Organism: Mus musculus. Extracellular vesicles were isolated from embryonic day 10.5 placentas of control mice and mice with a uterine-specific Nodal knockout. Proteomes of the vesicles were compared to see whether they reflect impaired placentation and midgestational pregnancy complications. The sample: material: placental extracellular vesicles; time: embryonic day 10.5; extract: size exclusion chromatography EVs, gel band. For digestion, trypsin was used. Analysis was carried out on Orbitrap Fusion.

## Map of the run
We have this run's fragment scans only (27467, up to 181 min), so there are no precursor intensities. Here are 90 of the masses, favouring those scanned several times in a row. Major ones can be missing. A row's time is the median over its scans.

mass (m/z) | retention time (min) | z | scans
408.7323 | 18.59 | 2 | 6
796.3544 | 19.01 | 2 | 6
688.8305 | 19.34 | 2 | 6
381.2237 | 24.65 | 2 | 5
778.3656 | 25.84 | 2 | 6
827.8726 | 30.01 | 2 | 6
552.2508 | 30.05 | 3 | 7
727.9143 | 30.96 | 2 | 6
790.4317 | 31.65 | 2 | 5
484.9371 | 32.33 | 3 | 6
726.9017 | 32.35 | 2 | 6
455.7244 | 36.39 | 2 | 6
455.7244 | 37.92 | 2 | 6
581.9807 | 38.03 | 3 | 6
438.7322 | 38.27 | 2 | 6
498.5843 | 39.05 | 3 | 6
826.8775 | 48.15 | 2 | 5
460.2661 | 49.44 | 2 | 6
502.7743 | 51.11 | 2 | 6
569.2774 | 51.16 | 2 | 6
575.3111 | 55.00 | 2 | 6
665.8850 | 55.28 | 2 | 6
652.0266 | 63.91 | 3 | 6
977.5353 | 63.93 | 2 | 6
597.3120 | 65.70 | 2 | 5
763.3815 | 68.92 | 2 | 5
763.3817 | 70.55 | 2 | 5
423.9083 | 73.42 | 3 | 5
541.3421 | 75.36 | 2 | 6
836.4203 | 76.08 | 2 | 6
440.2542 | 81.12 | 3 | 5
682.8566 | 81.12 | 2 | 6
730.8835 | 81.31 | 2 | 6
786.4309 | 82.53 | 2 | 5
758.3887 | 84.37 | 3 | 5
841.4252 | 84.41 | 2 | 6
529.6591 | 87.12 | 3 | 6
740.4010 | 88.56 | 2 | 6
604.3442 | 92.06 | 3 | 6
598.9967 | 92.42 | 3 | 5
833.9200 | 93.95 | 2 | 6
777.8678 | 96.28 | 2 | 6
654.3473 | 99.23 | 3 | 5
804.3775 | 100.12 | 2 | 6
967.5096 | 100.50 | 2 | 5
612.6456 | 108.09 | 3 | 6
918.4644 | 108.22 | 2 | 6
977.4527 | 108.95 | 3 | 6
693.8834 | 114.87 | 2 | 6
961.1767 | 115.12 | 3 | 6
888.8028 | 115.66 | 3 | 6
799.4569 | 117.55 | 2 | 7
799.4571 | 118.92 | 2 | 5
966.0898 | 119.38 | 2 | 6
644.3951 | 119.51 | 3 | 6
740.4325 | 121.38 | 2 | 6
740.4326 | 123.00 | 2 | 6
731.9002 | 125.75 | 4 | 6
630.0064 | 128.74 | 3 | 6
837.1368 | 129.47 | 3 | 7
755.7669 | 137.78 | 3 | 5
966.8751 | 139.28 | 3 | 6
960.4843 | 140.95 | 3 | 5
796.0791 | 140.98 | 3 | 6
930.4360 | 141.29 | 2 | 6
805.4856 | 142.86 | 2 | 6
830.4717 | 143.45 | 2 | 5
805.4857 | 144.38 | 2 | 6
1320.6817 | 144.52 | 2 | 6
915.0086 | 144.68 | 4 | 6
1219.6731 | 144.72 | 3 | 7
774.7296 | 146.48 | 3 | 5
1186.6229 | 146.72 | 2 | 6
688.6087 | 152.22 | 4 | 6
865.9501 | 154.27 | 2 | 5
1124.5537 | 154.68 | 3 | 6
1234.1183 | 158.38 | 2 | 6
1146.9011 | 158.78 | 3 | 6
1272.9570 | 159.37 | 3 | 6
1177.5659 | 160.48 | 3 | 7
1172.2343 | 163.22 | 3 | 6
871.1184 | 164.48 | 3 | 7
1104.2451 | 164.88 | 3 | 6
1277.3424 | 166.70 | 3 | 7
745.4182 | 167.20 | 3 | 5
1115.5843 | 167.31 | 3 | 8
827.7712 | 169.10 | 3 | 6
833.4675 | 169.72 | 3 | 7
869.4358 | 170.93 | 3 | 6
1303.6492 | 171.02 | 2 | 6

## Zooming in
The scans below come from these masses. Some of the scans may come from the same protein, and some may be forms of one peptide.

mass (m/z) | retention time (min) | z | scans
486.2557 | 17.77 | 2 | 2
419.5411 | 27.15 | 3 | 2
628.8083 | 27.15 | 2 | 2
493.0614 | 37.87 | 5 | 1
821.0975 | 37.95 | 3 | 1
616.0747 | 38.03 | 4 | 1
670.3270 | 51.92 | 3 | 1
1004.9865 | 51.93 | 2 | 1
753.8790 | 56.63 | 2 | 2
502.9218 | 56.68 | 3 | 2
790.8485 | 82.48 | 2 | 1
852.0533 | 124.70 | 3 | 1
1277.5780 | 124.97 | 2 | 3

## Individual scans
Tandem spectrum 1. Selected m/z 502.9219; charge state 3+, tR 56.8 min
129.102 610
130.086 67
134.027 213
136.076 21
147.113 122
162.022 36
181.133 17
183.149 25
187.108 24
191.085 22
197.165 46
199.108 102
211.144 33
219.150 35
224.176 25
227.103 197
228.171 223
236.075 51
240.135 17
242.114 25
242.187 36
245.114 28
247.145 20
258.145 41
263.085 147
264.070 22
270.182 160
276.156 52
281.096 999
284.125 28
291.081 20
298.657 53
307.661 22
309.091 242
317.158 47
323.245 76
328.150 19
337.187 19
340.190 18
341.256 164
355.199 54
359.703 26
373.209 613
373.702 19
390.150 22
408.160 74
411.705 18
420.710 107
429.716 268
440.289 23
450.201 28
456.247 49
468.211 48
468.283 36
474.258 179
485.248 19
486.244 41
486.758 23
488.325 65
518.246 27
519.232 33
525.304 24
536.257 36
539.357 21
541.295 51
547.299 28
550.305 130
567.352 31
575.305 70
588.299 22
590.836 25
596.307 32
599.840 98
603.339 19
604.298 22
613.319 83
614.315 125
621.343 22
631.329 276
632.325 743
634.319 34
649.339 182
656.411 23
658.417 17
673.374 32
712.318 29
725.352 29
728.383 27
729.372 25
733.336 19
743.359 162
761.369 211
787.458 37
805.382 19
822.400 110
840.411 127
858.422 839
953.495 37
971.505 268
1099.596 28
Interpretation: C[+58.0055]FVKLPEGTTPEK - fairly high, 90%
Peak assignments: 129.102 -> y1-H2O+ | 130.086 -> y1-NH3+ | 134.027 -> a1+ | 147.113 -> y1+ | 183.149 -> internal LP-CO | 187.108 -> y3++ | 199.108 -> internal TP | 211.144 -> internal LP | 219.150 -> internal FV-CO | 227.103 -> internal PE | 228.171 -> internal VK | 242.187 -> internal KL | 247.145 -> internal FV | 258.145 -> y2-H2O+ | 276.156 -> y2+ | 281.096 -> a2+ | 284.125 -> internal PEG | 291.081 -> b2-H2O+ | 307.661 -> y6-H2O++ | 309.091 -> b2+ | 328.150 -> internal TPE | 340.190 -> internal LPE | 341.256 -> internal VKL | 355.199 -> y3-H2O+ | 373.209 -> y3+ | 373.702 -> b6++ | 390.150 -> b3-H2O+ | 408.160 -> b3+ | 420.710 -> y8-H2O++ | 429.716 -> y8++ | 456.247 -> y4-H2O+ | 468.283 -> internal KLPE | 474.258 -> y4+ | 488.325 -> internal FVKL | 518.246 -> b4-H2O+ | 519.232 -> b4-NH3+ | 536.257 -> b4+ | 541.295 -> y10-H2O++ | 550.305 -> y10++ | 575.305 -> y5+ | 590.836 -> y11-H2O++ | 599.840 -> y11++ | 614.315 -> y6-H2O+ | 621.343 -> a5+ | 631.329 -> b5-H2O+ | 632.325 -> y6+ | 649.339 -> b5+ | 673.374 -> y12++ | 728.383 -> b6-H2O+ | 729.372 -> b6-NH3+ | 743.359 -> y7-H2O+ | 761.369 -> y7+ | 840.411 -> y8-H2O+ | 858.422 -> y8+ | 953.495 -> y9-H2O+ | 971.505 -> y9+ | 1099.596 -> y10+

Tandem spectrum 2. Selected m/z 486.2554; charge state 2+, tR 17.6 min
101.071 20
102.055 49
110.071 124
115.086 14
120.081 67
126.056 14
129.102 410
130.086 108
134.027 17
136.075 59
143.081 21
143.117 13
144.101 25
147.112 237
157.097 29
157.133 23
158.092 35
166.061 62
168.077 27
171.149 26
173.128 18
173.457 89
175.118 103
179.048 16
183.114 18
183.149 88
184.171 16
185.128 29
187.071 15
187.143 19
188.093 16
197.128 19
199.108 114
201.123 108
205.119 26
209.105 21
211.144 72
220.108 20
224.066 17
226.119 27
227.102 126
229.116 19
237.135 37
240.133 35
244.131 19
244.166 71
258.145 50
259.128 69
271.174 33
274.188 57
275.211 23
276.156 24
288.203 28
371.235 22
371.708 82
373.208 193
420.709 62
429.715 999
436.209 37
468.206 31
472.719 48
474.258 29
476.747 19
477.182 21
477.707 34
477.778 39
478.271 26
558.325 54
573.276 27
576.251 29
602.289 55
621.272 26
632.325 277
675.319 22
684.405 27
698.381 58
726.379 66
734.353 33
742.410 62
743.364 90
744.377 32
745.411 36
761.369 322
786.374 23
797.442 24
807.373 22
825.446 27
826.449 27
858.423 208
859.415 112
Against scan 1, this peptide measures about 535.25 Da lighter. The peaks in common include scan 1's y1+, y2+, y3+, y4+, y6+, y7+, y8+ and y8++.
Interpretation: LPEGTTPEK - high, 99%
Peak assignments: 102.055 -> imm(E) | 129.102 -> y1-H2O+ | 130.086 -> y1-NH3+ | 147.112 -> y1+ | 183.149 -> a2+ | 187.071 -> internal EG | 199.108 -> internal TP | 211.144 -> b2+ | 227.102 -> internal PE | 229.116 -> y4-NH3++ | 258.145 -> y2-H2O+ | 259.128 -> y2-NH3+ | 276.156 -> y2+ | 373.208 -> y3+ | 420.709 -> y8-H2O++ | 429.715 -> y8++ | 474.258 -> y4+ | 632.325 -> y6+ | 743.364 -> y7-H2O+ | 744.377 -> y7-H2O+ isotope | 761.369 -> y7+ | 858.423 -> y8+ | 859.415 -> y8+ isotope

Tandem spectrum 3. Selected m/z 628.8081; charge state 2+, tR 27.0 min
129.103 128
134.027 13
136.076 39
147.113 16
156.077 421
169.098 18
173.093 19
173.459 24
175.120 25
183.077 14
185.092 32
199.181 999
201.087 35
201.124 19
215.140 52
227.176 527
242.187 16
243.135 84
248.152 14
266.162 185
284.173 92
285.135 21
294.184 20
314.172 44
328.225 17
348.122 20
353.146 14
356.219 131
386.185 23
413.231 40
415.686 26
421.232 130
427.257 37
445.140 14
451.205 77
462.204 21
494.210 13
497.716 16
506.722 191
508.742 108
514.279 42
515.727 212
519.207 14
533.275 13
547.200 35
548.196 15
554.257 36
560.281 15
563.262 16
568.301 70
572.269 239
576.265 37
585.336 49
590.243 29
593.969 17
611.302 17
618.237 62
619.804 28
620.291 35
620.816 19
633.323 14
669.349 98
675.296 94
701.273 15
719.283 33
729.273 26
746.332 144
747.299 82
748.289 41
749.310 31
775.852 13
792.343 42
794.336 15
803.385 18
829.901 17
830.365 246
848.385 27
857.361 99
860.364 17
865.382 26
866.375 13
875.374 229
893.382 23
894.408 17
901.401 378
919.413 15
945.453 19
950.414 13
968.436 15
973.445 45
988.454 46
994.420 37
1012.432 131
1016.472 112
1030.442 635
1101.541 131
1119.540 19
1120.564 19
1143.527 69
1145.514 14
Interpretation: LLEAC[+58.0055]TFHKH - fairly high, 90%
Peak assignments: 156.077 -> y1+ | 173.093 -> internal EA-CO | 183.077 -> internal EA-H2O | 199.181 -> a2+ | 201.087 -> internal EA | 215.140 -> internal LE-CO | 227.176 -> b2+ | 243.135 -> internal LE | 266.162 -> y2-H2O+ | 284.173 -> y2+ | 285.135 -> internal FH | 314.172 -> internal LEA | 328.225 -> a3+ | 356.219 -> b3+ | 386.185 -> internal TFH | 413.231 -> internal FHK | 415.686 -> y6++ | 421.232 -> y3+ | 427.257 -> b4+ | 451.205 -> y7++ | 506.722 -> y8-H2O++ | 514.279 -> internal TFHK | 515.727 -> y8++ | 547.200 -> internal C[+58.0055]TFH | 548.196 -> internal C[+58.0055]TFH isotope | 563.262 -> y9-H2O++ | 568.301 -> y4+ | 572.269 -> y9++ | 619.804 -> precursor-H2O++ | 620.291 -> precursor-NH3++ | 669.349 -> y5+ | 830.365 -> y6+ | 901.401 -> y7+ | 945.453 -> a8+ | 973.445 -> b8+ | 1012.432 -> y8-H2O+ | 1030.442 -> y8+ | 1101.541 -> b9+ | 1143.527 -> y9+

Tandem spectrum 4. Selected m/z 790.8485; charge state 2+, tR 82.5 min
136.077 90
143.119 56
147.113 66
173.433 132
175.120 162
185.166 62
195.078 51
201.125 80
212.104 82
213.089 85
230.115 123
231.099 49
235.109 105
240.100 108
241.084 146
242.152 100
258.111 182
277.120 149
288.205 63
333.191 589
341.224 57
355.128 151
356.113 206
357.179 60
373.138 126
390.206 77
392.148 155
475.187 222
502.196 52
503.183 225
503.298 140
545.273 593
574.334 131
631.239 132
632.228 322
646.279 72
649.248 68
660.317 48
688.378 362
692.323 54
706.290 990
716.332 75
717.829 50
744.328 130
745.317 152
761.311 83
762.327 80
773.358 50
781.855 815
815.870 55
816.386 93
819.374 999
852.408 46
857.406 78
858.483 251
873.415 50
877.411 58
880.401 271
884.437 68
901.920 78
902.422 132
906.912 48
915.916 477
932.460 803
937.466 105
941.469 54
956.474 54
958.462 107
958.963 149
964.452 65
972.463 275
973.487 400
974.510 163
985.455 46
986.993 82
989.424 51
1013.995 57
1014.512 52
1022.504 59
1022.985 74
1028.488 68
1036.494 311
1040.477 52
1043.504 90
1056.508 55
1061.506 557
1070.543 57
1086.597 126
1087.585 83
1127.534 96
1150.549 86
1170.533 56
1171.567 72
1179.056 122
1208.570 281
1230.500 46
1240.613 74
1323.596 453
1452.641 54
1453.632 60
Interpretation: QEDFELLC[+58.0055]PDGTR - fairly high, 90%
Peak assignments: 175.120 -> y1+ | 213.089 -> internal PD | 230.115 -> a2+ | 240.100 -> b2-H2O+ | 241.084 -> b2-NH3+ | 258.111 -> b2+ | 277.120 -> internal FE | 333.191 -> y3+ | 355.128 -> b3-H2O+ | 356.113 -> b3-NH3+ | 373.138 -> b3+ | 390.206 -> internal FEL | 392.148 -> internal EDF | 502.196 -> b4-H2O+ | 503.183 -> b4-NH3+ | 503.298 -> internal FELL | 545.273 -> y5+ | 631.239 -> b5-H2O+ | 632.228 -> b5-NH3+ | 649.248 -> b5+ | 706.290 -> y6+ | 744.328 -> b6-H2O+ | 745.317 -> b6-NH3+ | 781.855 -> precursor-H2O++ | 819.374 -> y7+ | 857.406 -> b7-H2O+ | 932.460 -> y8+ | 1061.506 -> y9+ | 1208.570 -> y10+ | 1230.500 -> b10-H2O+ | 1323.596 -> y11+ | 1452.641 -> y12+ | 1453.632 -> y12+ isotope

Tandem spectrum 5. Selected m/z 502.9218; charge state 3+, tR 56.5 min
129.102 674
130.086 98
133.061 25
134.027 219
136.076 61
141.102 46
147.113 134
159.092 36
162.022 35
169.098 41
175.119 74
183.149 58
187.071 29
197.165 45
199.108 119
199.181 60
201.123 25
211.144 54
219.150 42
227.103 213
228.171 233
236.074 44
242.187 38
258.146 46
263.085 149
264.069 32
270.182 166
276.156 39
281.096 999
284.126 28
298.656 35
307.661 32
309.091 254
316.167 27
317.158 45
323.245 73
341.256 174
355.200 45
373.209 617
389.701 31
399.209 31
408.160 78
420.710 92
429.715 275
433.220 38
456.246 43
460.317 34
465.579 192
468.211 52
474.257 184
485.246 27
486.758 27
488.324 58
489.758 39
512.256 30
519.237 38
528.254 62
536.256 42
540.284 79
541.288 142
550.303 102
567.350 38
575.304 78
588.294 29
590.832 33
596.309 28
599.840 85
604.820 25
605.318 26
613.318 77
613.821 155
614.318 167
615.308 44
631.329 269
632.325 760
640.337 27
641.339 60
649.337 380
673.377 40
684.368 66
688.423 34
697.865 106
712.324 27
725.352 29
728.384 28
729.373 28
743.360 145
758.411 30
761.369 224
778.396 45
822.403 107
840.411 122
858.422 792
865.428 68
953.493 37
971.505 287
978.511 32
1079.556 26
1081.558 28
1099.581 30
Same precursor as scan 1 and at about the same time. The peaks in common include that scan's y6+, y7+, y8+, y8++, y9+, y10++, y11++ and y12++.
Interpretation: C[+58.0055]FVKLPEGTTPEK - fairly high, 90%
Peak assignments: 129.102 -> y1-H2O+ | 130.086 -> y1-NH3+ | 134.027 -> a1+ | 147.113 -> y1+ | 183.149 -> internal LP-CO | 187.071 -> internal EG | 199.108 -> internal TP | 211.144 -> internal LP | 227.103 -> internal PE | 228.171 -> internal VK | 242.187 -> internal KL | 258.146 -> y2-H2O+ | 276.156 -> y2+ | 281.096 -> a2+ | 284.126 -> internal PEG | 307.661 -> y6-H2O++ | 309.091 -> b2+ | 316.167 -> b5-H2O++ | 341.256 -> internal VKL | 355.200 -> y3-H2O+ | 373.209 -> y3+ | 408.160 -> b3+ | 420.710 -> y8-H2O++ | 429.715 -> y8++ | 456.246 -> y4-H2O+ | 474.257 -> y4+ | 488.324 -> internal FVKL | 536.256 -> b4+ | 550.303 -> y10++ | 575.304 -> y5+ | 590.832 -> y11-H2O++ | 599.840 -> y11++ | 614.318 -> y6-H2O+ | 631.329 -> b5-H2O+ | 632.325 -> y6+ | 649.337 -> b5+ | 673.377 -> y12++ | 728.384 -> b6-H2O+ | 729.373 -> b6-NH3+ | 743.360 -> y7-H2O+ | 761.369 -> y7+ | 840.411 -> y8-H2O+ | 858.422 -> y8+ | 953.493 -> y9-H2O+ | 971.505 -> y9+

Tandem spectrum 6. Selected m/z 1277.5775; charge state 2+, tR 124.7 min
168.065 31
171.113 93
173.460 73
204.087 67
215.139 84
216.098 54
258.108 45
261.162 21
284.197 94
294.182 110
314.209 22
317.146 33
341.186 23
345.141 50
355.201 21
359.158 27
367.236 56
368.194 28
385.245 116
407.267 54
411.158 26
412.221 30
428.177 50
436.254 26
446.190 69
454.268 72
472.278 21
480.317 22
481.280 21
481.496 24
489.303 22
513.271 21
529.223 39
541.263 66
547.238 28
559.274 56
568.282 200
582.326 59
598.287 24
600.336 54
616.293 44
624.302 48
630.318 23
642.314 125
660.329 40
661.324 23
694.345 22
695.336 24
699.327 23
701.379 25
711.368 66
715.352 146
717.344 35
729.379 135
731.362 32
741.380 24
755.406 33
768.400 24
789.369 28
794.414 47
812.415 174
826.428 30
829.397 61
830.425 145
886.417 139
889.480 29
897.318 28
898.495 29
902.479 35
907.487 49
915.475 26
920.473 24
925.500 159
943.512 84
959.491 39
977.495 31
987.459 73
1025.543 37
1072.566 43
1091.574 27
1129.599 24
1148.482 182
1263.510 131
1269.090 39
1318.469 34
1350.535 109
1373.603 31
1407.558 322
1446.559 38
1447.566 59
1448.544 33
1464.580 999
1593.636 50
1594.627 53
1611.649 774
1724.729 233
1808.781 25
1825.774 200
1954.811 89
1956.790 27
Interpretation: AVLTSQETLFGGSDC[+58.0055]TGNFC[+58.0055]LFK - fairly high, 90%
Peak assignments: 171.113 -> b2+ | 215.139 -> internal LT | 216.098 -> internal SQ | 258.108 -> internal QE | 261.162 -> internal LF | 284.197 -> b3+ | 294.182 -> y2+ | 314.209 -> internal VLT | 317.146 -> internal TSQ | 345.141 -> internal SQE | 359.158 -> internal QET | 367.236 -> b4-H2O+ | 385.245 -> b4+ | 407.267 -> y3+ | 446.190 -> internal TSQE | 454.268 -> b5-H2O+ | 472.278 -> b5+ | 568.282 -> y4+ | 582.326 -> b6-H2O+ | 600.336 -> b6+ | 701.379 -> a7+ | 711.368 -> b7-H2O+ | 715.352 -> y5+ | 729.379 -> b7+ | 812.415 -> b8-H2O+ | 829.397 -> y6+ | 830.425 -> b8+ | 886.417 -> y7+ | 925.500 -> b9-H2O+ | 943.512 -> b9+ | 987.459 -> y8+ | 1072.566 -> b10-H2O+ | 1129.599 -> b11-H2O+ | 1148.482 -> y9+ | 1263.510 -> y10+ | 1350.535 -> y11+ | 1407.558 -> y12+ | 1446.559 -> y13-H2O+ | 1447.566 -> y13-NH3+ | 1464.580 -> y13+ | 1593.636 -> y14-H2O+ | 1594.627 -> y14-NH3+ | 1611.649 -> y14+ | 1724.729 -> y15+ | 1825.774 -> y16+ | 1954.811 -> y17+

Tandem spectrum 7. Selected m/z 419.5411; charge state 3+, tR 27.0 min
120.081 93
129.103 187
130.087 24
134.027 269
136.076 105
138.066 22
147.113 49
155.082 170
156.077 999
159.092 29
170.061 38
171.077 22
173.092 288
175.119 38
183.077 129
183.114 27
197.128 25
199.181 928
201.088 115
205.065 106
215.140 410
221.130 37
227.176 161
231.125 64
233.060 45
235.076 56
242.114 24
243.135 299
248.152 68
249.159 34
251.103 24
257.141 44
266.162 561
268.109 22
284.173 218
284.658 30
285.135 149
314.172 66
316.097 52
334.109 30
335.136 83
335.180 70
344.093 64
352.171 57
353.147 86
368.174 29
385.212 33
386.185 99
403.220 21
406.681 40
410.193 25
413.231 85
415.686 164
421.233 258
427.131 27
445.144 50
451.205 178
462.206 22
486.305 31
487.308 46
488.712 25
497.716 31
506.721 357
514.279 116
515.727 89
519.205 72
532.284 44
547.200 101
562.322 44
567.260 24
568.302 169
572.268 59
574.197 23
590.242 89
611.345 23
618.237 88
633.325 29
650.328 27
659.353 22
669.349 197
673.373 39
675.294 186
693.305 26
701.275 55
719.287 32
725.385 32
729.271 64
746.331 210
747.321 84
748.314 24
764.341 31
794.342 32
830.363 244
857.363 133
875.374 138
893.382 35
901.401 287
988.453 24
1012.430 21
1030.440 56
Same neutral mass as scan 3, at another charge and at about the same time. The peaks in common include that scan's y5+, y6+, y6++, y7+, y7++, y8+, y8++ and y9++.
Interpretation: LLEAC[+58.0055]TFHKH - fairly high, 90%
Peak assignments: 120.081 -> imm(F) | 138.066 -> y1-H2O+ | 156.077 -> y1+ | 173.092 -> internal EA-CO | 183.077 -> internal EA-H2O | 199.181 -> a2+ | 201.088 -> internal EA | 205.065 -> internal AC[+58.0055]-CO | 215.140 -> internal LE-CO | 227.176 -> b2+ | 233.060 -> internal AC[+58.0055] | 243.135 -> internal LE | 257.141 -> internal FH-CO | 266.162 -> y2-H2O+ | 284.173 -> y2+ | 284.658 -> y4++ | 285.135 -> internal FH | 314.172 -> internal LEA | 316.097 -> internal AC[+58.0055]T-H2O | 334.109 -> internal AC[+58.0055]T | 335.180 -> y5++ | 368.174 -> internal TFH-H2O | 386.185 -> internal TFH | 403.220 -> y3-H2O+ | 406.681 -> y6-H2O++ | 413.231 -> internal FHK | 415.686 -> y6++ | 421.233 -> y3+ | 451.205 -> y7++ | 506.721 -> y8-H2O++ | 514.279 -> internal TFHK | 515.727 -> y8++ | 547.200 -> internal C[+58.0055]TFH | 568.302 -> y4+ | 572.268 -> y9++ | 669.349 -> y5+ | 830.363 -> y6+ | 901.401 -> y7+ | 1012.430 -> y8-H2O+ | 1030.440 -> y8+

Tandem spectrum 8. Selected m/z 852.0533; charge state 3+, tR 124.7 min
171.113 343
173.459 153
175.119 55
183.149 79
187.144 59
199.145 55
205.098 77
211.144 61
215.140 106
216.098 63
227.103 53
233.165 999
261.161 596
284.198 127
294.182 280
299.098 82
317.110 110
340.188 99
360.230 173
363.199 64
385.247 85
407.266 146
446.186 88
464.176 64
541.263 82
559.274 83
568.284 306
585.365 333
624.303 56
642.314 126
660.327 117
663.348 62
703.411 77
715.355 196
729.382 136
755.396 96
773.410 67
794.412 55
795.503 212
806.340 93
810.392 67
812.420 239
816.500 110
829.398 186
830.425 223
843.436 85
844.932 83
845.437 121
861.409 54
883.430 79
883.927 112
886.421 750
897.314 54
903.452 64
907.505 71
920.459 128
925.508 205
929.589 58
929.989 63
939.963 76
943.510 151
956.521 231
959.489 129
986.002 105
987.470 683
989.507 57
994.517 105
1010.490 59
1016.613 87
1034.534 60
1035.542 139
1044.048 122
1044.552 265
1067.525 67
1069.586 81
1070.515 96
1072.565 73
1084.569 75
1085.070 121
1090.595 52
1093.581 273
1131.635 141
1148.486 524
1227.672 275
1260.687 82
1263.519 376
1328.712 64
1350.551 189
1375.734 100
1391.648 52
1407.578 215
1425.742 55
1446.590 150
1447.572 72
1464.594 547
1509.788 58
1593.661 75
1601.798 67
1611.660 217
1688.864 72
The same neutral mass as scan 6, at another charge and at about the same time. Recurring here: scan 6's y7+, y8+, y9+, y10+, y11+, y12+, y13+ and y14+.
Interpretation: AVLTSQETLFGGSDC[+58.0055]TGNFC[+58.0055]LFK - fairly high, 90%
Peak assignments: 171.113 -> b2+ | 187.144 -> internal LT-CO | 205.098 -> internal FG | 215.140 -> internal LT | 216.098 -> internal SQ | 233.165 -> internal LF-CO | 261.161 -> internal LF | 284.198 -> b3+ | 294.182 -> y2+ | 317.110 -> internal GGSD | 385.247 -> b4+ | 407.266 -> y3+ | 446.186 -> internal TSQE | 568.284 -> y4+ | 715.355 -> y5+ | 729.382 -> b7+ | 806.340 -> y14++ | 812.420 -> b8-H2O+ | 829.398 -> y6+ | 830.425 -> b8+ | 886.421 -> y7+ | 925.508 -> b9-H2O+ | 943.510 -> b9+ | 987.470 -> y8+ | 1072.565 -> b10-H2O+ | 1090.595 -> b10+ | 1148.486 -> y9+ | 1263.519 -> y10+ | 1350.551 -> y11+ | 1407.578 -> y12+ | 1446.590 -> y13-H2O+ | 1447.572 -> y13-NH3+ | 1464.594 -> y13+ | 1593.661 -> y14-H2O+ | 1611.660 -> y14+
Likely interfering peptide: GLGTDEDSILNLLTSR [z=2] - 175.119 -> y1+ | 363.199 -> y3+ | 703.411 -> y6+ | 816.500 -> y7+ | 929.589 -> y8+ | 1016.613 -> y9+ | 1131.635 -> y10+ | 1260.687 -> y11+ | 1375.734 -> y12+

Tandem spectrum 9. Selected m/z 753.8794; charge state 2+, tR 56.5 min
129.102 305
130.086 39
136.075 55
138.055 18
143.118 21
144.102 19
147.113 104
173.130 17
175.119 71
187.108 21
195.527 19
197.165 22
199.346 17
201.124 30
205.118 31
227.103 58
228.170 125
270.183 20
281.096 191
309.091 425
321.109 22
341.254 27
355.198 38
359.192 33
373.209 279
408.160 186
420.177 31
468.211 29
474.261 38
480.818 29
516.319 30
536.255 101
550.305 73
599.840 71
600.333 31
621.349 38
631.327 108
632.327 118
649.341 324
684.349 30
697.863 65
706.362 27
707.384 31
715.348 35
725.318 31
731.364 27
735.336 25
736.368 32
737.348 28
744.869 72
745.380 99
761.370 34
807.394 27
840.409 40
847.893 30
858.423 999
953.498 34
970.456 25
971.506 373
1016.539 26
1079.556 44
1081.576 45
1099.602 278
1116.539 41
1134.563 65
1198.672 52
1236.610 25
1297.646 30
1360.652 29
Same neutral mass as scan 1, in a different charge state and at about the same time. Shared peaks include scan 1's y4+, y6+, y7+, y8+, y9+, y10+, y10++ and y11++.
Interpretation: C[+58.0055]FVKLPEGTTPEK - fairly high, 90%
Peak assignments: 129.102 -> y1-H2O+ | 130.086 -> y1-NH3+ | 147.113 -> y1+ | 227.103 -> internal PE | 228.170 -> internal VK | 281.096 -> a2+ | 309.091 -> b2+ | 341.254 -> internal VKL | 355.198 -> y3-H2O+ | 373.209 -> y3+ | 408.160 -> b3+ | 474.261 -> y4+ | 536.255 -> b4+ | 550.305 -> y10++ | 599.840 -> y11++ | 600.333 -> y11++ isotope | 621.349 -> a5+ | 631.327 -> b5-H2O+ | 632.327 -> y6+ | 649.341 -> b5+ | 744.869 -> precursor-H2O++ | 745.380 -> precursor-H2O++ isotope | 761.370 -> y7+ | 840.409 -> y8-H2O+ | 858.423 -> y8+ | 953.498 -> y9-H2O+ | 971.506 -> y9+ | 1099.602 -> y10+ | 1116.539 -> b10-H2O+ | 1134.563 -> b10+ | 1198.672 -> y11+ | 1360.652 -> b12+

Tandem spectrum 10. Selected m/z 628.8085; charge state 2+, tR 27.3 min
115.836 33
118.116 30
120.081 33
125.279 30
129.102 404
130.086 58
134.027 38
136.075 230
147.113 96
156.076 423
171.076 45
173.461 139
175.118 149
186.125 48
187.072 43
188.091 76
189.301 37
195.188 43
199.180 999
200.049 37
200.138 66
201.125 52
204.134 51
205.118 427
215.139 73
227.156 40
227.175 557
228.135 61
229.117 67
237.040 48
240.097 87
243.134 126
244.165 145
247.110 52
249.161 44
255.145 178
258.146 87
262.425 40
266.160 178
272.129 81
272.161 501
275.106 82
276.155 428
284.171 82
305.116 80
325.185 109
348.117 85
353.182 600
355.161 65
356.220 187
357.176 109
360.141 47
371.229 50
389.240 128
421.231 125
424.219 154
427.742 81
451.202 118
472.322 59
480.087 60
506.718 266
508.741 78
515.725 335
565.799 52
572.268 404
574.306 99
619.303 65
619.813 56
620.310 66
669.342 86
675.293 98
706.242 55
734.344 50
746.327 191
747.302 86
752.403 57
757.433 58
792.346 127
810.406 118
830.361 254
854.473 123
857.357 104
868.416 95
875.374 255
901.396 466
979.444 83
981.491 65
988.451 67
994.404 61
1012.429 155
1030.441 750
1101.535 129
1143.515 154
The same precursor as scan 3 and at about the same time. The peaks in common include that scan's y5+, y6+, y7+, y7++, y8+, y8++, y9+ and y9++.
Interpretation: LLEAC[+58.0055]TFHKH - fairly high, 90%
Peak assignments: 120.081 -> imm(F) | 156.076 -> y1+ | 199.180 -> a2+ | 215.139 -> internal LE-CO | 227.175 -> b2+ | 243.134 -> internal LE | 266.160 -> y2-H2O+ | 284.171 -> y2+ | 356.220 -> b3+ | 421.231 -> y3+ | 451.202 -> y7++ | 506.718 -> y8-H2O++ | 515.725 -> y8++ | 572.268 -> y9++ | 669.342 -> y5+ | 830.361 -> y6+ | 901.396 -> y7+ | 1012.429 -> y8-H2O+ | 1030.441 -> y8+ | 1101.535 -> b9+ | 1143.515 -> y9+

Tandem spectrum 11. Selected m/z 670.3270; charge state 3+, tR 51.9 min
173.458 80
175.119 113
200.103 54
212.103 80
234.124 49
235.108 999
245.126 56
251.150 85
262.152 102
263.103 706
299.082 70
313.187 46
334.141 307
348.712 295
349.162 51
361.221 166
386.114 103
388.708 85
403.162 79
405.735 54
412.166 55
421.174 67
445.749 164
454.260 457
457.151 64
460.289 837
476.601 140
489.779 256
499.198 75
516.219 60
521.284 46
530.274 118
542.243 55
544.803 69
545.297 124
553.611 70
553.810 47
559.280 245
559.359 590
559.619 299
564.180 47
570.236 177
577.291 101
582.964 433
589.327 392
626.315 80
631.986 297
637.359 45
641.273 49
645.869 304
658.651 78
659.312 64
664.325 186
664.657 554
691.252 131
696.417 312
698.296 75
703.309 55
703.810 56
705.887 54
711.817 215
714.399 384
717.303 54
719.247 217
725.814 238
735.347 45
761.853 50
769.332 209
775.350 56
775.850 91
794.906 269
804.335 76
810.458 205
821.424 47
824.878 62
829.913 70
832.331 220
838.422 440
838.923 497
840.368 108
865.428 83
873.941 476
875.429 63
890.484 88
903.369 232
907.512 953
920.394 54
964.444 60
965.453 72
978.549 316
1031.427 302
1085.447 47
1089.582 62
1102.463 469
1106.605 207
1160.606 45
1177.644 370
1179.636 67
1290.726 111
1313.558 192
Interpretation: DFASC[+58.0055]HLAQAPNHVVVSR - fairly high, 90%
Peak assignments: 175.119 -> y1+ | 200.103 -> internal AQ | 212.103 -> internal PN | 235.108 -> a2+ | 245.126 -> y2-NH3+ | 251.150 -> internal HL | 262.152 -> y2+ | 263.103 -> b2+ | 299.082 -> internal C[+58.0055]H | 313.187 -> internal LAQ | 334.141 -> b3+ | 348.712 -> y6++ | 349.162 -> internal PNH | 361.221 -> y3+ | 386.114 -> internal SC[+58.0055]H | 403.162 -> b4-H2O+ | 405.735 -> y7++ | 412.166 -> internal C[+58.0055]HL | 421.174 -> b4+ | 445.749 -> y8-NH3++ | 454.260 -> y8++ | 457.151 -> internal ASC[+58.0055]H | 460.289 -> y4+ | 489.779 -> y9++ | 499.198 -> internal SC[+58.0055]HL | 516.219 -> b9++ | 544.803 -> y10-H2O++ | 545.297 -> y10-NH3++ | 553.810 -> y10++ | 559.280 -> y15+++ | 559.359 -> y5+ | 559.619 -> y15+++ isotope | 564.180 -> b5-H2O+ | 582.964 -> y16+++ | 589.327 -> y11++ | 631.986 -> y17+++ | 637.359 -> y12-NH3++ | 645.869 -> y12++ | 664.325 -> precursor-H2O+++ | 664.657 -> precursor-NH3+++ | 691.252 -> a6+ | 696.417 -> y6+ | 705.887 -> y13-NH3++ | 714.399 -> y13++ | 717.303 -> b13-NH3++ | 719.247 -> b6+ | 725.814 -> b13++ | 775.350 -> b14++ | 775.850 -> b14++ isotope | 794.906 -> y14++ | 804.335 -> a7+ | 810.458 -> y7+ | 824.878 -> b15++ | 829.913 -> y15-NH3++ | 832.331 -> b7+ | 838.422 -> y15++ | 838.923 -> y15++ isotope | 873.941 -> y16++ | 890.484 -> y8-NH3+ | 903.369 -> b8+ | 907.512 -> y8+ | 978.549 -> y9+ | 1031.427 -> b9+ | 1085.447 -> b10-NH3+ | 1089.582 -> y10-NH3+ | 1102.463 -> b10+ | 1106.605 -> y10+ | 1177.644 -> y11+ | 1290.726 -> y12+ | 1313.558 -> b12+

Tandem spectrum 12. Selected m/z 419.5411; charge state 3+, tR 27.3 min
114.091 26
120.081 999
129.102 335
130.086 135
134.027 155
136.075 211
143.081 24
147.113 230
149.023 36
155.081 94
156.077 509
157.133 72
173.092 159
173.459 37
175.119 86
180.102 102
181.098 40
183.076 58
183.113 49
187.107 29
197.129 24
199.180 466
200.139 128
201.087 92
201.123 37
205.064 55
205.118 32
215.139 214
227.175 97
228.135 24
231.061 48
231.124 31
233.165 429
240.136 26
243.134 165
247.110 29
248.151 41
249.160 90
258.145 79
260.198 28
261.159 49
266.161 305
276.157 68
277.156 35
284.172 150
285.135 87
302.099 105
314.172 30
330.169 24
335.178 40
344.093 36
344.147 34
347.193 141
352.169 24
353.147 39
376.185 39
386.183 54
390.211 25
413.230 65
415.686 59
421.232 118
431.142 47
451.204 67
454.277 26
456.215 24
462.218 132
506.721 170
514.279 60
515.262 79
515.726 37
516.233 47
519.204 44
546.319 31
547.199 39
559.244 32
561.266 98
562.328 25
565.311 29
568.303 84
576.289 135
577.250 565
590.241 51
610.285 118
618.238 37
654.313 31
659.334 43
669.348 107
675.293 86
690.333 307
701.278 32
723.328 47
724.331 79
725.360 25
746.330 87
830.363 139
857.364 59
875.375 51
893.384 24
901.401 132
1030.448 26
The same precursor as scan 7 and at about the same time. The peaks in common include scan 7's y5+, y5++, y6+, y6++, y7+, y7++, y8+ and y8++.
Interpretation: LLEAC[+58.0055]TFHKH - fairly high, 90%
Peak assignments: 120.081 -> imm(F) | 156.077 -> y1+ | 199.180 -> a2+ | 227.175 -> b2+ | 266.161 -> y2-H2O+ | 284.172 -> y2+ | 314.172 -> internal LEA | 335.178 -> y5++ | 386.183 -> internal TFH | 413.230 -> internal FHK | 415.686 -> y6++ | 421.232 -> y3+ | 451.204 -> y7++ | 506.721 -> y8-H2O++ | 514.279 -> internal TFHK | 515.726 -> y8++ | 516.233 -> y8++ isotope | 547.199 -> internal C[+58.0055]TFH | 568.303 -> y4+ | 669.348 -> y5+ | 830.363 -> y6+ | 901.401 -> y7+ | 1030.448 -> y8+

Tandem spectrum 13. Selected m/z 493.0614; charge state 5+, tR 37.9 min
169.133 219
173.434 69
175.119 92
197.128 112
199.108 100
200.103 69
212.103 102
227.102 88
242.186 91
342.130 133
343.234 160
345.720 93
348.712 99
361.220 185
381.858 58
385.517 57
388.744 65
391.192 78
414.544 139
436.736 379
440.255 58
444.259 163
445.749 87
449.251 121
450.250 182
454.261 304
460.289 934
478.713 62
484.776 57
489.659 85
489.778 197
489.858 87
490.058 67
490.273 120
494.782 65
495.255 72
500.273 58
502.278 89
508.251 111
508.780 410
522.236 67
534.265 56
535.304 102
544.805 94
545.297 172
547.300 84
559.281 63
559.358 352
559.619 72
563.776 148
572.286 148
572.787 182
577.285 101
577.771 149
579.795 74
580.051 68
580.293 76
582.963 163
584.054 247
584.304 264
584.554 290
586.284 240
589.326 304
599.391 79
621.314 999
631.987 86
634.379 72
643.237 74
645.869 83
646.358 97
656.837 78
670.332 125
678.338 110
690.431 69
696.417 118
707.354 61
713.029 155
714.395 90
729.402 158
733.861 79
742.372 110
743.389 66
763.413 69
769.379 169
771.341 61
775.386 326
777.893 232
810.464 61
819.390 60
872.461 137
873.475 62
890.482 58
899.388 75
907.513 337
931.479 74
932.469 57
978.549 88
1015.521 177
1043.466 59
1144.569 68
Relative to scan 11, this peptide measures about 452.31 Da heavier. Recurring here: that scan's y9+, y9++, y11++, y12++, y13++, y15+++, y16+++ and y17+++. Moved by the same mass, divided by the ion's charge: that scan's b9++ to 742.372 (b13++ here).
Interpretation: KPVKDFASC[+58.0055]HLAQAPNHVVVSR - fairly high, 90%
Peak assignments: 169.133 -> internal PV-CO | 175.119 -> y1+ | 197.128 -> internal PV | 200.103 -> internal AQ | 212.103 -> internal PN | 348.712 -> y6++ | 361.220 -> y3+ | 391.192 -> b10+++ | 440.255 -> internal PVKD | 445.749 -> y8-NH3++ | 454.261 -> y8++ | 460.289 -> y4+ | 489.659 -> precursor-NH3^5 | 489.778 -> y9++ | 489.858 -> precursor-NH3^5 isotope | 490.058 -> precursor-NH3^5 2nd isotope | 490.273 -> internal VKDF | 495.255 -> b13+++ | 544.805 -> y10-H2O++ | 545.297 -> y10-NH3++ | 559.281 -> y15+++ | 559.358 -> y5+ | 559.619 -> y15+++ isotope | 577.285 -> b10-H2O++ | 577.771 -> b10-NH3++ | 582.963 -> y16+++ | 586.284 -> b10++ | 589.326 -> y11++ | 631.987 -> y17+++ | 645.869 -> y12++ | 670.332 -> y18+++ | 678.338 -> b12++ | 696.417 -> y6+ | 713.029 -> y19+++ | 714.395 -> y13++ | 733.861 -> b13-NH3++ | 742.372 -> b13++ | 769.379 -> b14-NH3++ | 777.893 -> b14++ | 810.464 -> y7+ | 890.482 -> y8-NH3+ | 907.513 -> y8+ | 978.549 -> y9+
Likely interfering peptide: VHVNPPAEVSTSLK [z=3] - 450.250 -> b4+ | 535.304 -> y5+ | 547.300 -> b5+ | 634.379 -> y6+ | 763.413 -> y7+

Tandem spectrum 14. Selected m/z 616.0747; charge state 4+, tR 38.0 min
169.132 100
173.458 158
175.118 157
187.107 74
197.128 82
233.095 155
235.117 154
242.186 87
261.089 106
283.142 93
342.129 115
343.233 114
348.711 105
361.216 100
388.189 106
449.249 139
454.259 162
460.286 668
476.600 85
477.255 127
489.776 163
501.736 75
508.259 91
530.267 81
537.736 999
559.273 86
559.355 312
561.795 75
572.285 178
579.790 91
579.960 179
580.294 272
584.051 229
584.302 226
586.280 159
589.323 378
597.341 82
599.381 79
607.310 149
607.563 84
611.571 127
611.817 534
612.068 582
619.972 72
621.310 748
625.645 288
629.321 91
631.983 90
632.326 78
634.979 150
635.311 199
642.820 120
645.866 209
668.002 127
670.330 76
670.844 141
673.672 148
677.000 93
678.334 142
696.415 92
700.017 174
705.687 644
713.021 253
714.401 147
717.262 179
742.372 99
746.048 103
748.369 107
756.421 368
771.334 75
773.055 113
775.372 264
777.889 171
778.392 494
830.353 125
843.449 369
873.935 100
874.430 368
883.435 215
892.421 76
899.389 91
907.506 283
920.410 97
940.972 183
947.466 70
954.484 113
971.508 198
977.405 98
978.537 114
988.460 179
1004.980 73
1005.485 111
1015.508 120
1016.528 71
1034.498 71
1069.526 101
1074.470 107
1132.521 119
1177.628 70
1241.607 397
The same neutral mass as scan 13, in a different charge state and at about the same time. Shared peaks include that scan's y9++, y11++, y12++, y13++, y15+++, y17+++, y18+++ and y19+++.
Interpretation: KPVKDFASC[+58.0055]HLAQAPNHVVVSR - fairly high, 90%
Peak assignments: 175.118 -> y1+ | 283.142 -> internal APN | 348.711 -> y6++ | 361.216 -> y3+ | 454.259 -> y8++ | 460.286 -> y4+ | 476.600 -> y13+++ | 489.776 -> y9++ | 530.267 -> y14+++ | 559.273 -> y15+++ | 559.355 -> y5+ | 584.051 -> y21++++ | 584.302 -> y21++++ isotope | 586.280 -> b10++ | 589.323 -> y11++ | 611.571 -> precursor-H2O++++ | 611.817 -> precursor-NH3++++ | 612.068 -> precursor-NH3++++ isotope | 631.983 -> y17+++ | 632.326 -> y17+++ isotope | 634.979 -> b17+++ | 635.311 -> b17+++ isotope | 642.820 -> b11++ | 645.866 -> y12++ | 668.002 -> b18+++ | 670.330 -> y18+++ | 678.334 -> b12++ | 696.415 -> y6+ | 713.021 -> y19+++ | 714.401 -> y13++ | 742.372 -> b13++ | 746.048 -> y20+++ | 777.889 -> b14++ | 778.392 -> y21+++ | 873.935 -> y16++ | 874.430 -> b16-H2O++ | 883.435 -> b16++ | 907.506 -> y8+ | 947.466 -> y17++ | 978.537 -> y9+ | 1004.980 -> y18++ | 1005.485 -> y18++ isotope | 1034.498 -> b9+ | 1177.628 -> y11+

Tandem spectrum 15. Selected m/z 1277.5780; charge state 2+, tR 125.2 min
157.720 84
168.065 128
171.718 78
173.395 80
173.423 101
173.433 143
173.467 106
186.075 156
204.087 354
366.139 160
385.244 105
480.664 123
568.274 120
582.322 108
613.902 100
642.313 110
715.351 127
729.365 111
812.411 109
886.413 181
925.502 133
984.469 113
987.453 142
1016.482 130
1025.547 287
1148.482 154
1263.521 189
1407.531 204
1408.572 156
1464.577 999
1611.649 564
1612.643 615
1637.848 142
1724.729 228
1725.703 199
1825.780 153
The same precursor as scan 6. The peaks in common include scan 6's y8+, y9+, y10+, y12+, y13+, y14+, y15+ and y16+.
Interpretation: AVLTSQETLFGGSDC[+58.0055]TGNFC[+58.0055]LFK - fairly high, 90%
Peak assignments: 385.244 -> b4+ | 568.274 -> y4+ | 582.322 -> b6-H2O+ | 715.351 -> y5+ | 729.365 -> b7+ | 812.411 -> b8-H2O+ | 886.413 -> y7+ | 925.502 -> b9-H2O+ | 987.453 -> y8+ | 1148.482 -> y9+ | 1263.521 -> y10+ | 1407.531 -> y12+ | 1464.577 -> y13+ | 1611.649 -> y14+ | 1612.643 -> y14+ isotope | 1724.729 -> y15+ | 1825.780 -> y16+

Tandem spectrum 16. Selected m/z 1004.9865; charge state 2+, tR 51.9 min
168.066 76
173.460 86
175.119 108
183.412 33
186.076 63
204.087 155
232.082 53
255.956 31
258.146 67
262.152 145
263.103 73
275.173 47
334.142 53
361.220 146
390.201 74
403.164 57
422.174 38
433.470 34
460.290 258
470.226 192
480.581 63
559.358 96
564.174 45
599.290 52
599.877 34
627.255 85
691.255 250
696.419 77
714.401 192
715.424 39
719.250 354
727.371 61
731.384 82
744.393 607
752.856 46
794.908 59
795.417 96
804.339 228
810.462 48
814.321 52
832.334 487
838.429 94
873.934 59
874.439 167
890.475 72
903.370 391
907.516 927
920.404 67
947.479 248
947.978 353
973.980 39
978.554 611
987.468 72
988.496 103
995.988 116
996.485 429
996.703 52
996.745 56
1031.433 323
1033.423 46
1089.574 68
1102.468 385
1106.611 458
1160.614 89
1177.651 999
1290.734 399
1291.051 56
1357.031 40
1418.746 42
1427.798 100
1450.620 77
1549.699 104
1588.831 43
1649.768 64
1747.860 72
Same neutral mass as scan 11, in a different charge state and at about the same time. The peaks in common include scan 11's y8+, y9+, y10+, y11+, y12+, y13++, y14++ and y15++.
Interpretation: DFASC[+58.0055]HLAQAPNHVVVSR - fairly high, 90%
Peak assignments: 175.119 -> y1+ | 262.152 -> y2+ | 263.103 -> b2+ | 334.142 -> b3+ | 361.220 -> y3+ | 403.164 -> b4-H2O+ | 460.290 -> y4+ | 559.358 -> y5+ | 564.174 -> b5-H2O+ | 691.255 -> a6+ | 696.419 -> y6+ | 714.401 -> y13++ | 719.250 -> b6+ | 794.908 -> y14++ | 795.417 -> y14++ isotope | 804.339 -> a7+ | 810.462 -> y7+ | 814.321 -> b7-H2O+ | 832.334 -> b7+ | 838.429 -> y15++ | 903.370 -> b8+ | 907.516 -> y8+ | 947.479 -> y17++ | 947.978 -> y17++ isotope | 978.554 -> y9+ | 995.988 -> precursor-H2O++ | 996.485 -> precursor-NH3++ | 1031.433 -> b9+ | 1102.468 -> b10+ | 1106.611 -> y10+ | 1160.614 -> y11-NH3+ | 1177.651 -> y11+ | 1290.734 -> y12+ | 1427.798 -> y13+ | 1450.620 -> b13+ | 1549.699 -> b14+

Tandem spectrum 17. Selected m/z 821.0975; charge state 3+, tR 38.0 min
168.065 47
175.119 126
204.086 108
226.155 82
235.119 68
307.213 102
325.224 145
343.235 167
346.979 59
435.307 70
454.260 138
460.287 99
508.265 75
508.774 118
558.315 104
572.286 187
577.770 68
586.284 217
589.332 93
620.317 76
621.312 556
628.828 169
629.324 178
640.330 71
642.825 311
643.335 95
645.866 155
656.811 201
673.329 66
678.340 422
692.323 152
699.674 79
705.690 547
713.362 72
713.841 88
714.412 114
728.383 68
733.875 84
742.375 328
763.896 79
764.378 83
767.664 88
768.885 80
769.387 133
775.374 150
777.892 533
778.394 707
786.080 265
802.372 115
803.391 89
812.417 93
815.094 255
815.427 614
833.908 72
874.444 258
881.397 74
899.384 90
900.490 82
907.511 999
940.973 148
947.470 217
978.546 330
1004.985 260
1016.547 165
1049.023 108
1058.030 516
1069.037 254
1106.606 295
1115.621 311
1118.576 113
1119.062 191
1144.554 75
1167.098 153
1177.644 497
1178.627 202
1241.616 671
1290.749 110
The same neutral mass as scan 13, at another charge and at about the same time. Shared peaks include that scan's b14++, y1+, y4+, y8+, y8++, y9+, y11++ and y12++.
Interpretation: KPVKDFASC[+58.0055]HLAQAPNHVVVSR - fairly high, 90%
Peak assignments: 175.119 -> y1+ | 226.155 -> b2+ | 307.213 -> b3-H2O+ | 325.224 -> b3+ | 435.307 -> b4-H2O+ | 454.260 -> y8++ | 460.287 -> y4+ | 577.770 -> b10-NH3++ | 586.284 -> b10++ | 589.332 -> y11++ | 642.825 -> b11++ | 643.335 -> b11++ isotope | 645.866 -> y12++ | 678.340 -> b12++ | 742.375 -> b13++ | 768.885 -> b14-H2O++ | 769.387 -> b14-NH3++ | 777.892 -> b14++ | 778.394 -> y21+++ | 815.094 -> precursor-H2O+++ | 815.427 -> precursor-NH3+++ | 874.444 -> b16-H2O++ | 907.511 -> y8+ | 947.470 -> y17++ | 978.546 -> y9+ | 1004.985 -> y18++ | 1069.037 -> y19++ | 1106.606 -> y10+ | 1118.576 -> y20++ | 1119.062 -> y20++ isotope | 1167.098 -> y21++ | 1177.644 -> y11+ | 1178.627 -> y11+ isotope | 1290.749 -> y12+

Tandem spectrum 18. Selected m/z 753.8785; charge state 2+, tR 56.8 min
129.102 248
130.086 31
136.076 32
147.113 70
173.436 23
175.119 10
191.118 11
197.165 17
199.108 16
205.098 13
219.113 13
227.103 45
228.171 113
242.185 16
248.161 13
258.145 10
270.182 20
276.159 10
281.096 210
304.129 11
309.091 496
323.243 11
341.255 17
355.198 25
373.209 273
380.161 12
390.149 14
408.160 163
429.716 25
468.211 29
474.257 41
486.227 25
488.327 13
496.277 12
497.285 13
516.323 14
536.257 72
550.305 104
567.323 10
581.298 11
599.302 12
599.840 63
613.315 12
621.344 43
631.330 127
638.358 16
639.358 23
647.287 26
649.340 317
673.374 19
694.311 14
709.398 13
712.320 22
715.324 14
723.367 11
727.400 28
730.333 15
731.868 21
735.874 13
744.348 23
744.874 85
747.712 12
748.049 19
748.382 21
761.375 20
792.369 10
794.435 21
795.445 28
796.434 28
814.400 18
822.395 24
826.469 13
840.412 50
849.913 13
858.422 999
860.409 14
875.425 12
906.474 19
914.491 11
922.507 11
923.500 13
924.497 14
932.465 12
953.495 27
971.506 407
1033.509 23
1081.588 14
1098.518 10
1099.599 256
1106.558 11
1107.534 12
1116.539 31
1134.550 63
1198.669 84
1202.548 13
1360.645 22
The same neutral mass as scan 5, in a different charge state and at about the same time. Shared peaks include scan 5's y4+, y7+, y8+, y8++, y9+, y10++, y11++ and y12++.
Interpretation: C[+58.0055]FVKLPEGTTPEK - fairly high, 90%
Peak assignments: 129.102 -> y1-H2O+ | 130.086 -> y1-NH3+ | 147.113 -> y1+ | 199.108 -> internal TP | 227.103 -> internal PE | 228.171 -> internal VK | 242.185 -> internal KL | 258.145 -> y2-H2O+ | 276.159 -> y2+ | 281.096 -> a2+ | 309.091 -> b2+ | 341.255 -> internal VKL | 355.198 -> y3-H2O+ | 373.209 -> y3+ | 380.161 -> a3+ | 390.149 -> b3-H2O+ | 408.160 -> b3+ | 429.716 -> y8++ | 474.257 -> y4+ | 486.227 -> internal PEGTT | 488.327 -> internal FVKL | 536.257 -> b4+ | 550.305 -> y10++ | 599.840 -> y11++ | 621.344 -> a5+ | 631.330 -> b5-H2O+ | 649.340 -> b5+ | 673.374 -> y12++ | 744.348 -> y7-NH3+ | 744.874 -> precursor-H2O++ | 761.375 -> y7+ | 840.412 -> y8-H2O+ | 858.422 -> y8+ | 875.425 -> b7+ | 932.465 -> b8+ | 953.495 -> y9-H2O+ | 971.506 -> y9+ | 1033.509 -> b9+ | 1081.588 -> y10-H2O+ | 1099.599 -> y10+ | 1106.558 -> a10+ | 1116.539 -> b10-H2O+ | 1134.550 -> b10+ | 1198.669 -> y11+ | 1360.645 -> b12+

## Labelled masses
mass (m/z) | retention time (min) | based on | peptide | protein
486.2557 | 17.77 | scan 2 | LPEGTTPEK | Tf
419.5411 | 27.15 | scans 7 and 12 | LLEAC[+58.0055]TFHKH | Tf
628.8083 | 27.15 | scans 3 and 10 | LLEAC[+58.0055]TFHKH | Tf
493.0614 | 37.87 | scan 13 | KPVKDFASC[+58.0055]HLAQAPNHVVVSR | Tf
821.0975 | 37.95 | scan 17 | KPVKDFASC[+58.0055]HLAQAPNHVVVSR | Tf
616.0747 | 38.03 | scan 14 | KPVKDFASC[+58.0055]HLAQAPNHVVVSR | Tf
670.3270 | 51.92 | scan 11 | DFASC[+58.0055]HLAQAPNHVVVSR | Tf
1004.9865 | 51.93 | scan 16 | DFASC[+58.0055]HLAQAPNHVVVSR | Tf
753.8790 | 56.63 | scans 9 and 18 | C[+58.0055]FVKLPEGTTPEK | Tf
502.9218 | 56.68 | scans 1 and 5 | C[+58.0055]FVKLPEGTTPEK | Tf
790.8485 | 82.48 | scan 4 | QEDFELLC[+58.0055]PDGTR | Tf
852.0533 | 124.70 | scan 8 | AVLTSQETLFGGSDC[+58.0055]TGNFC[+58.0055]LFK | Tf
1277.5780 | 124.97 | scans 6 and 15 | AVLTSQETLFGGSDC[+58.0055]TGNFC[+58.0055]LFK | Tf

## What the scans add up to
- Scans 1, 2, 3, 4, 5, 6, 7, 8, 9, 10, 11, 12, 13, 14, 15, 16, 17 and 18: 7 peptides of Serotransferrin (Tf, Q921I1). These scans cover residues 576-610, 619-641, 655-667 and 688-697 of its 697 residues.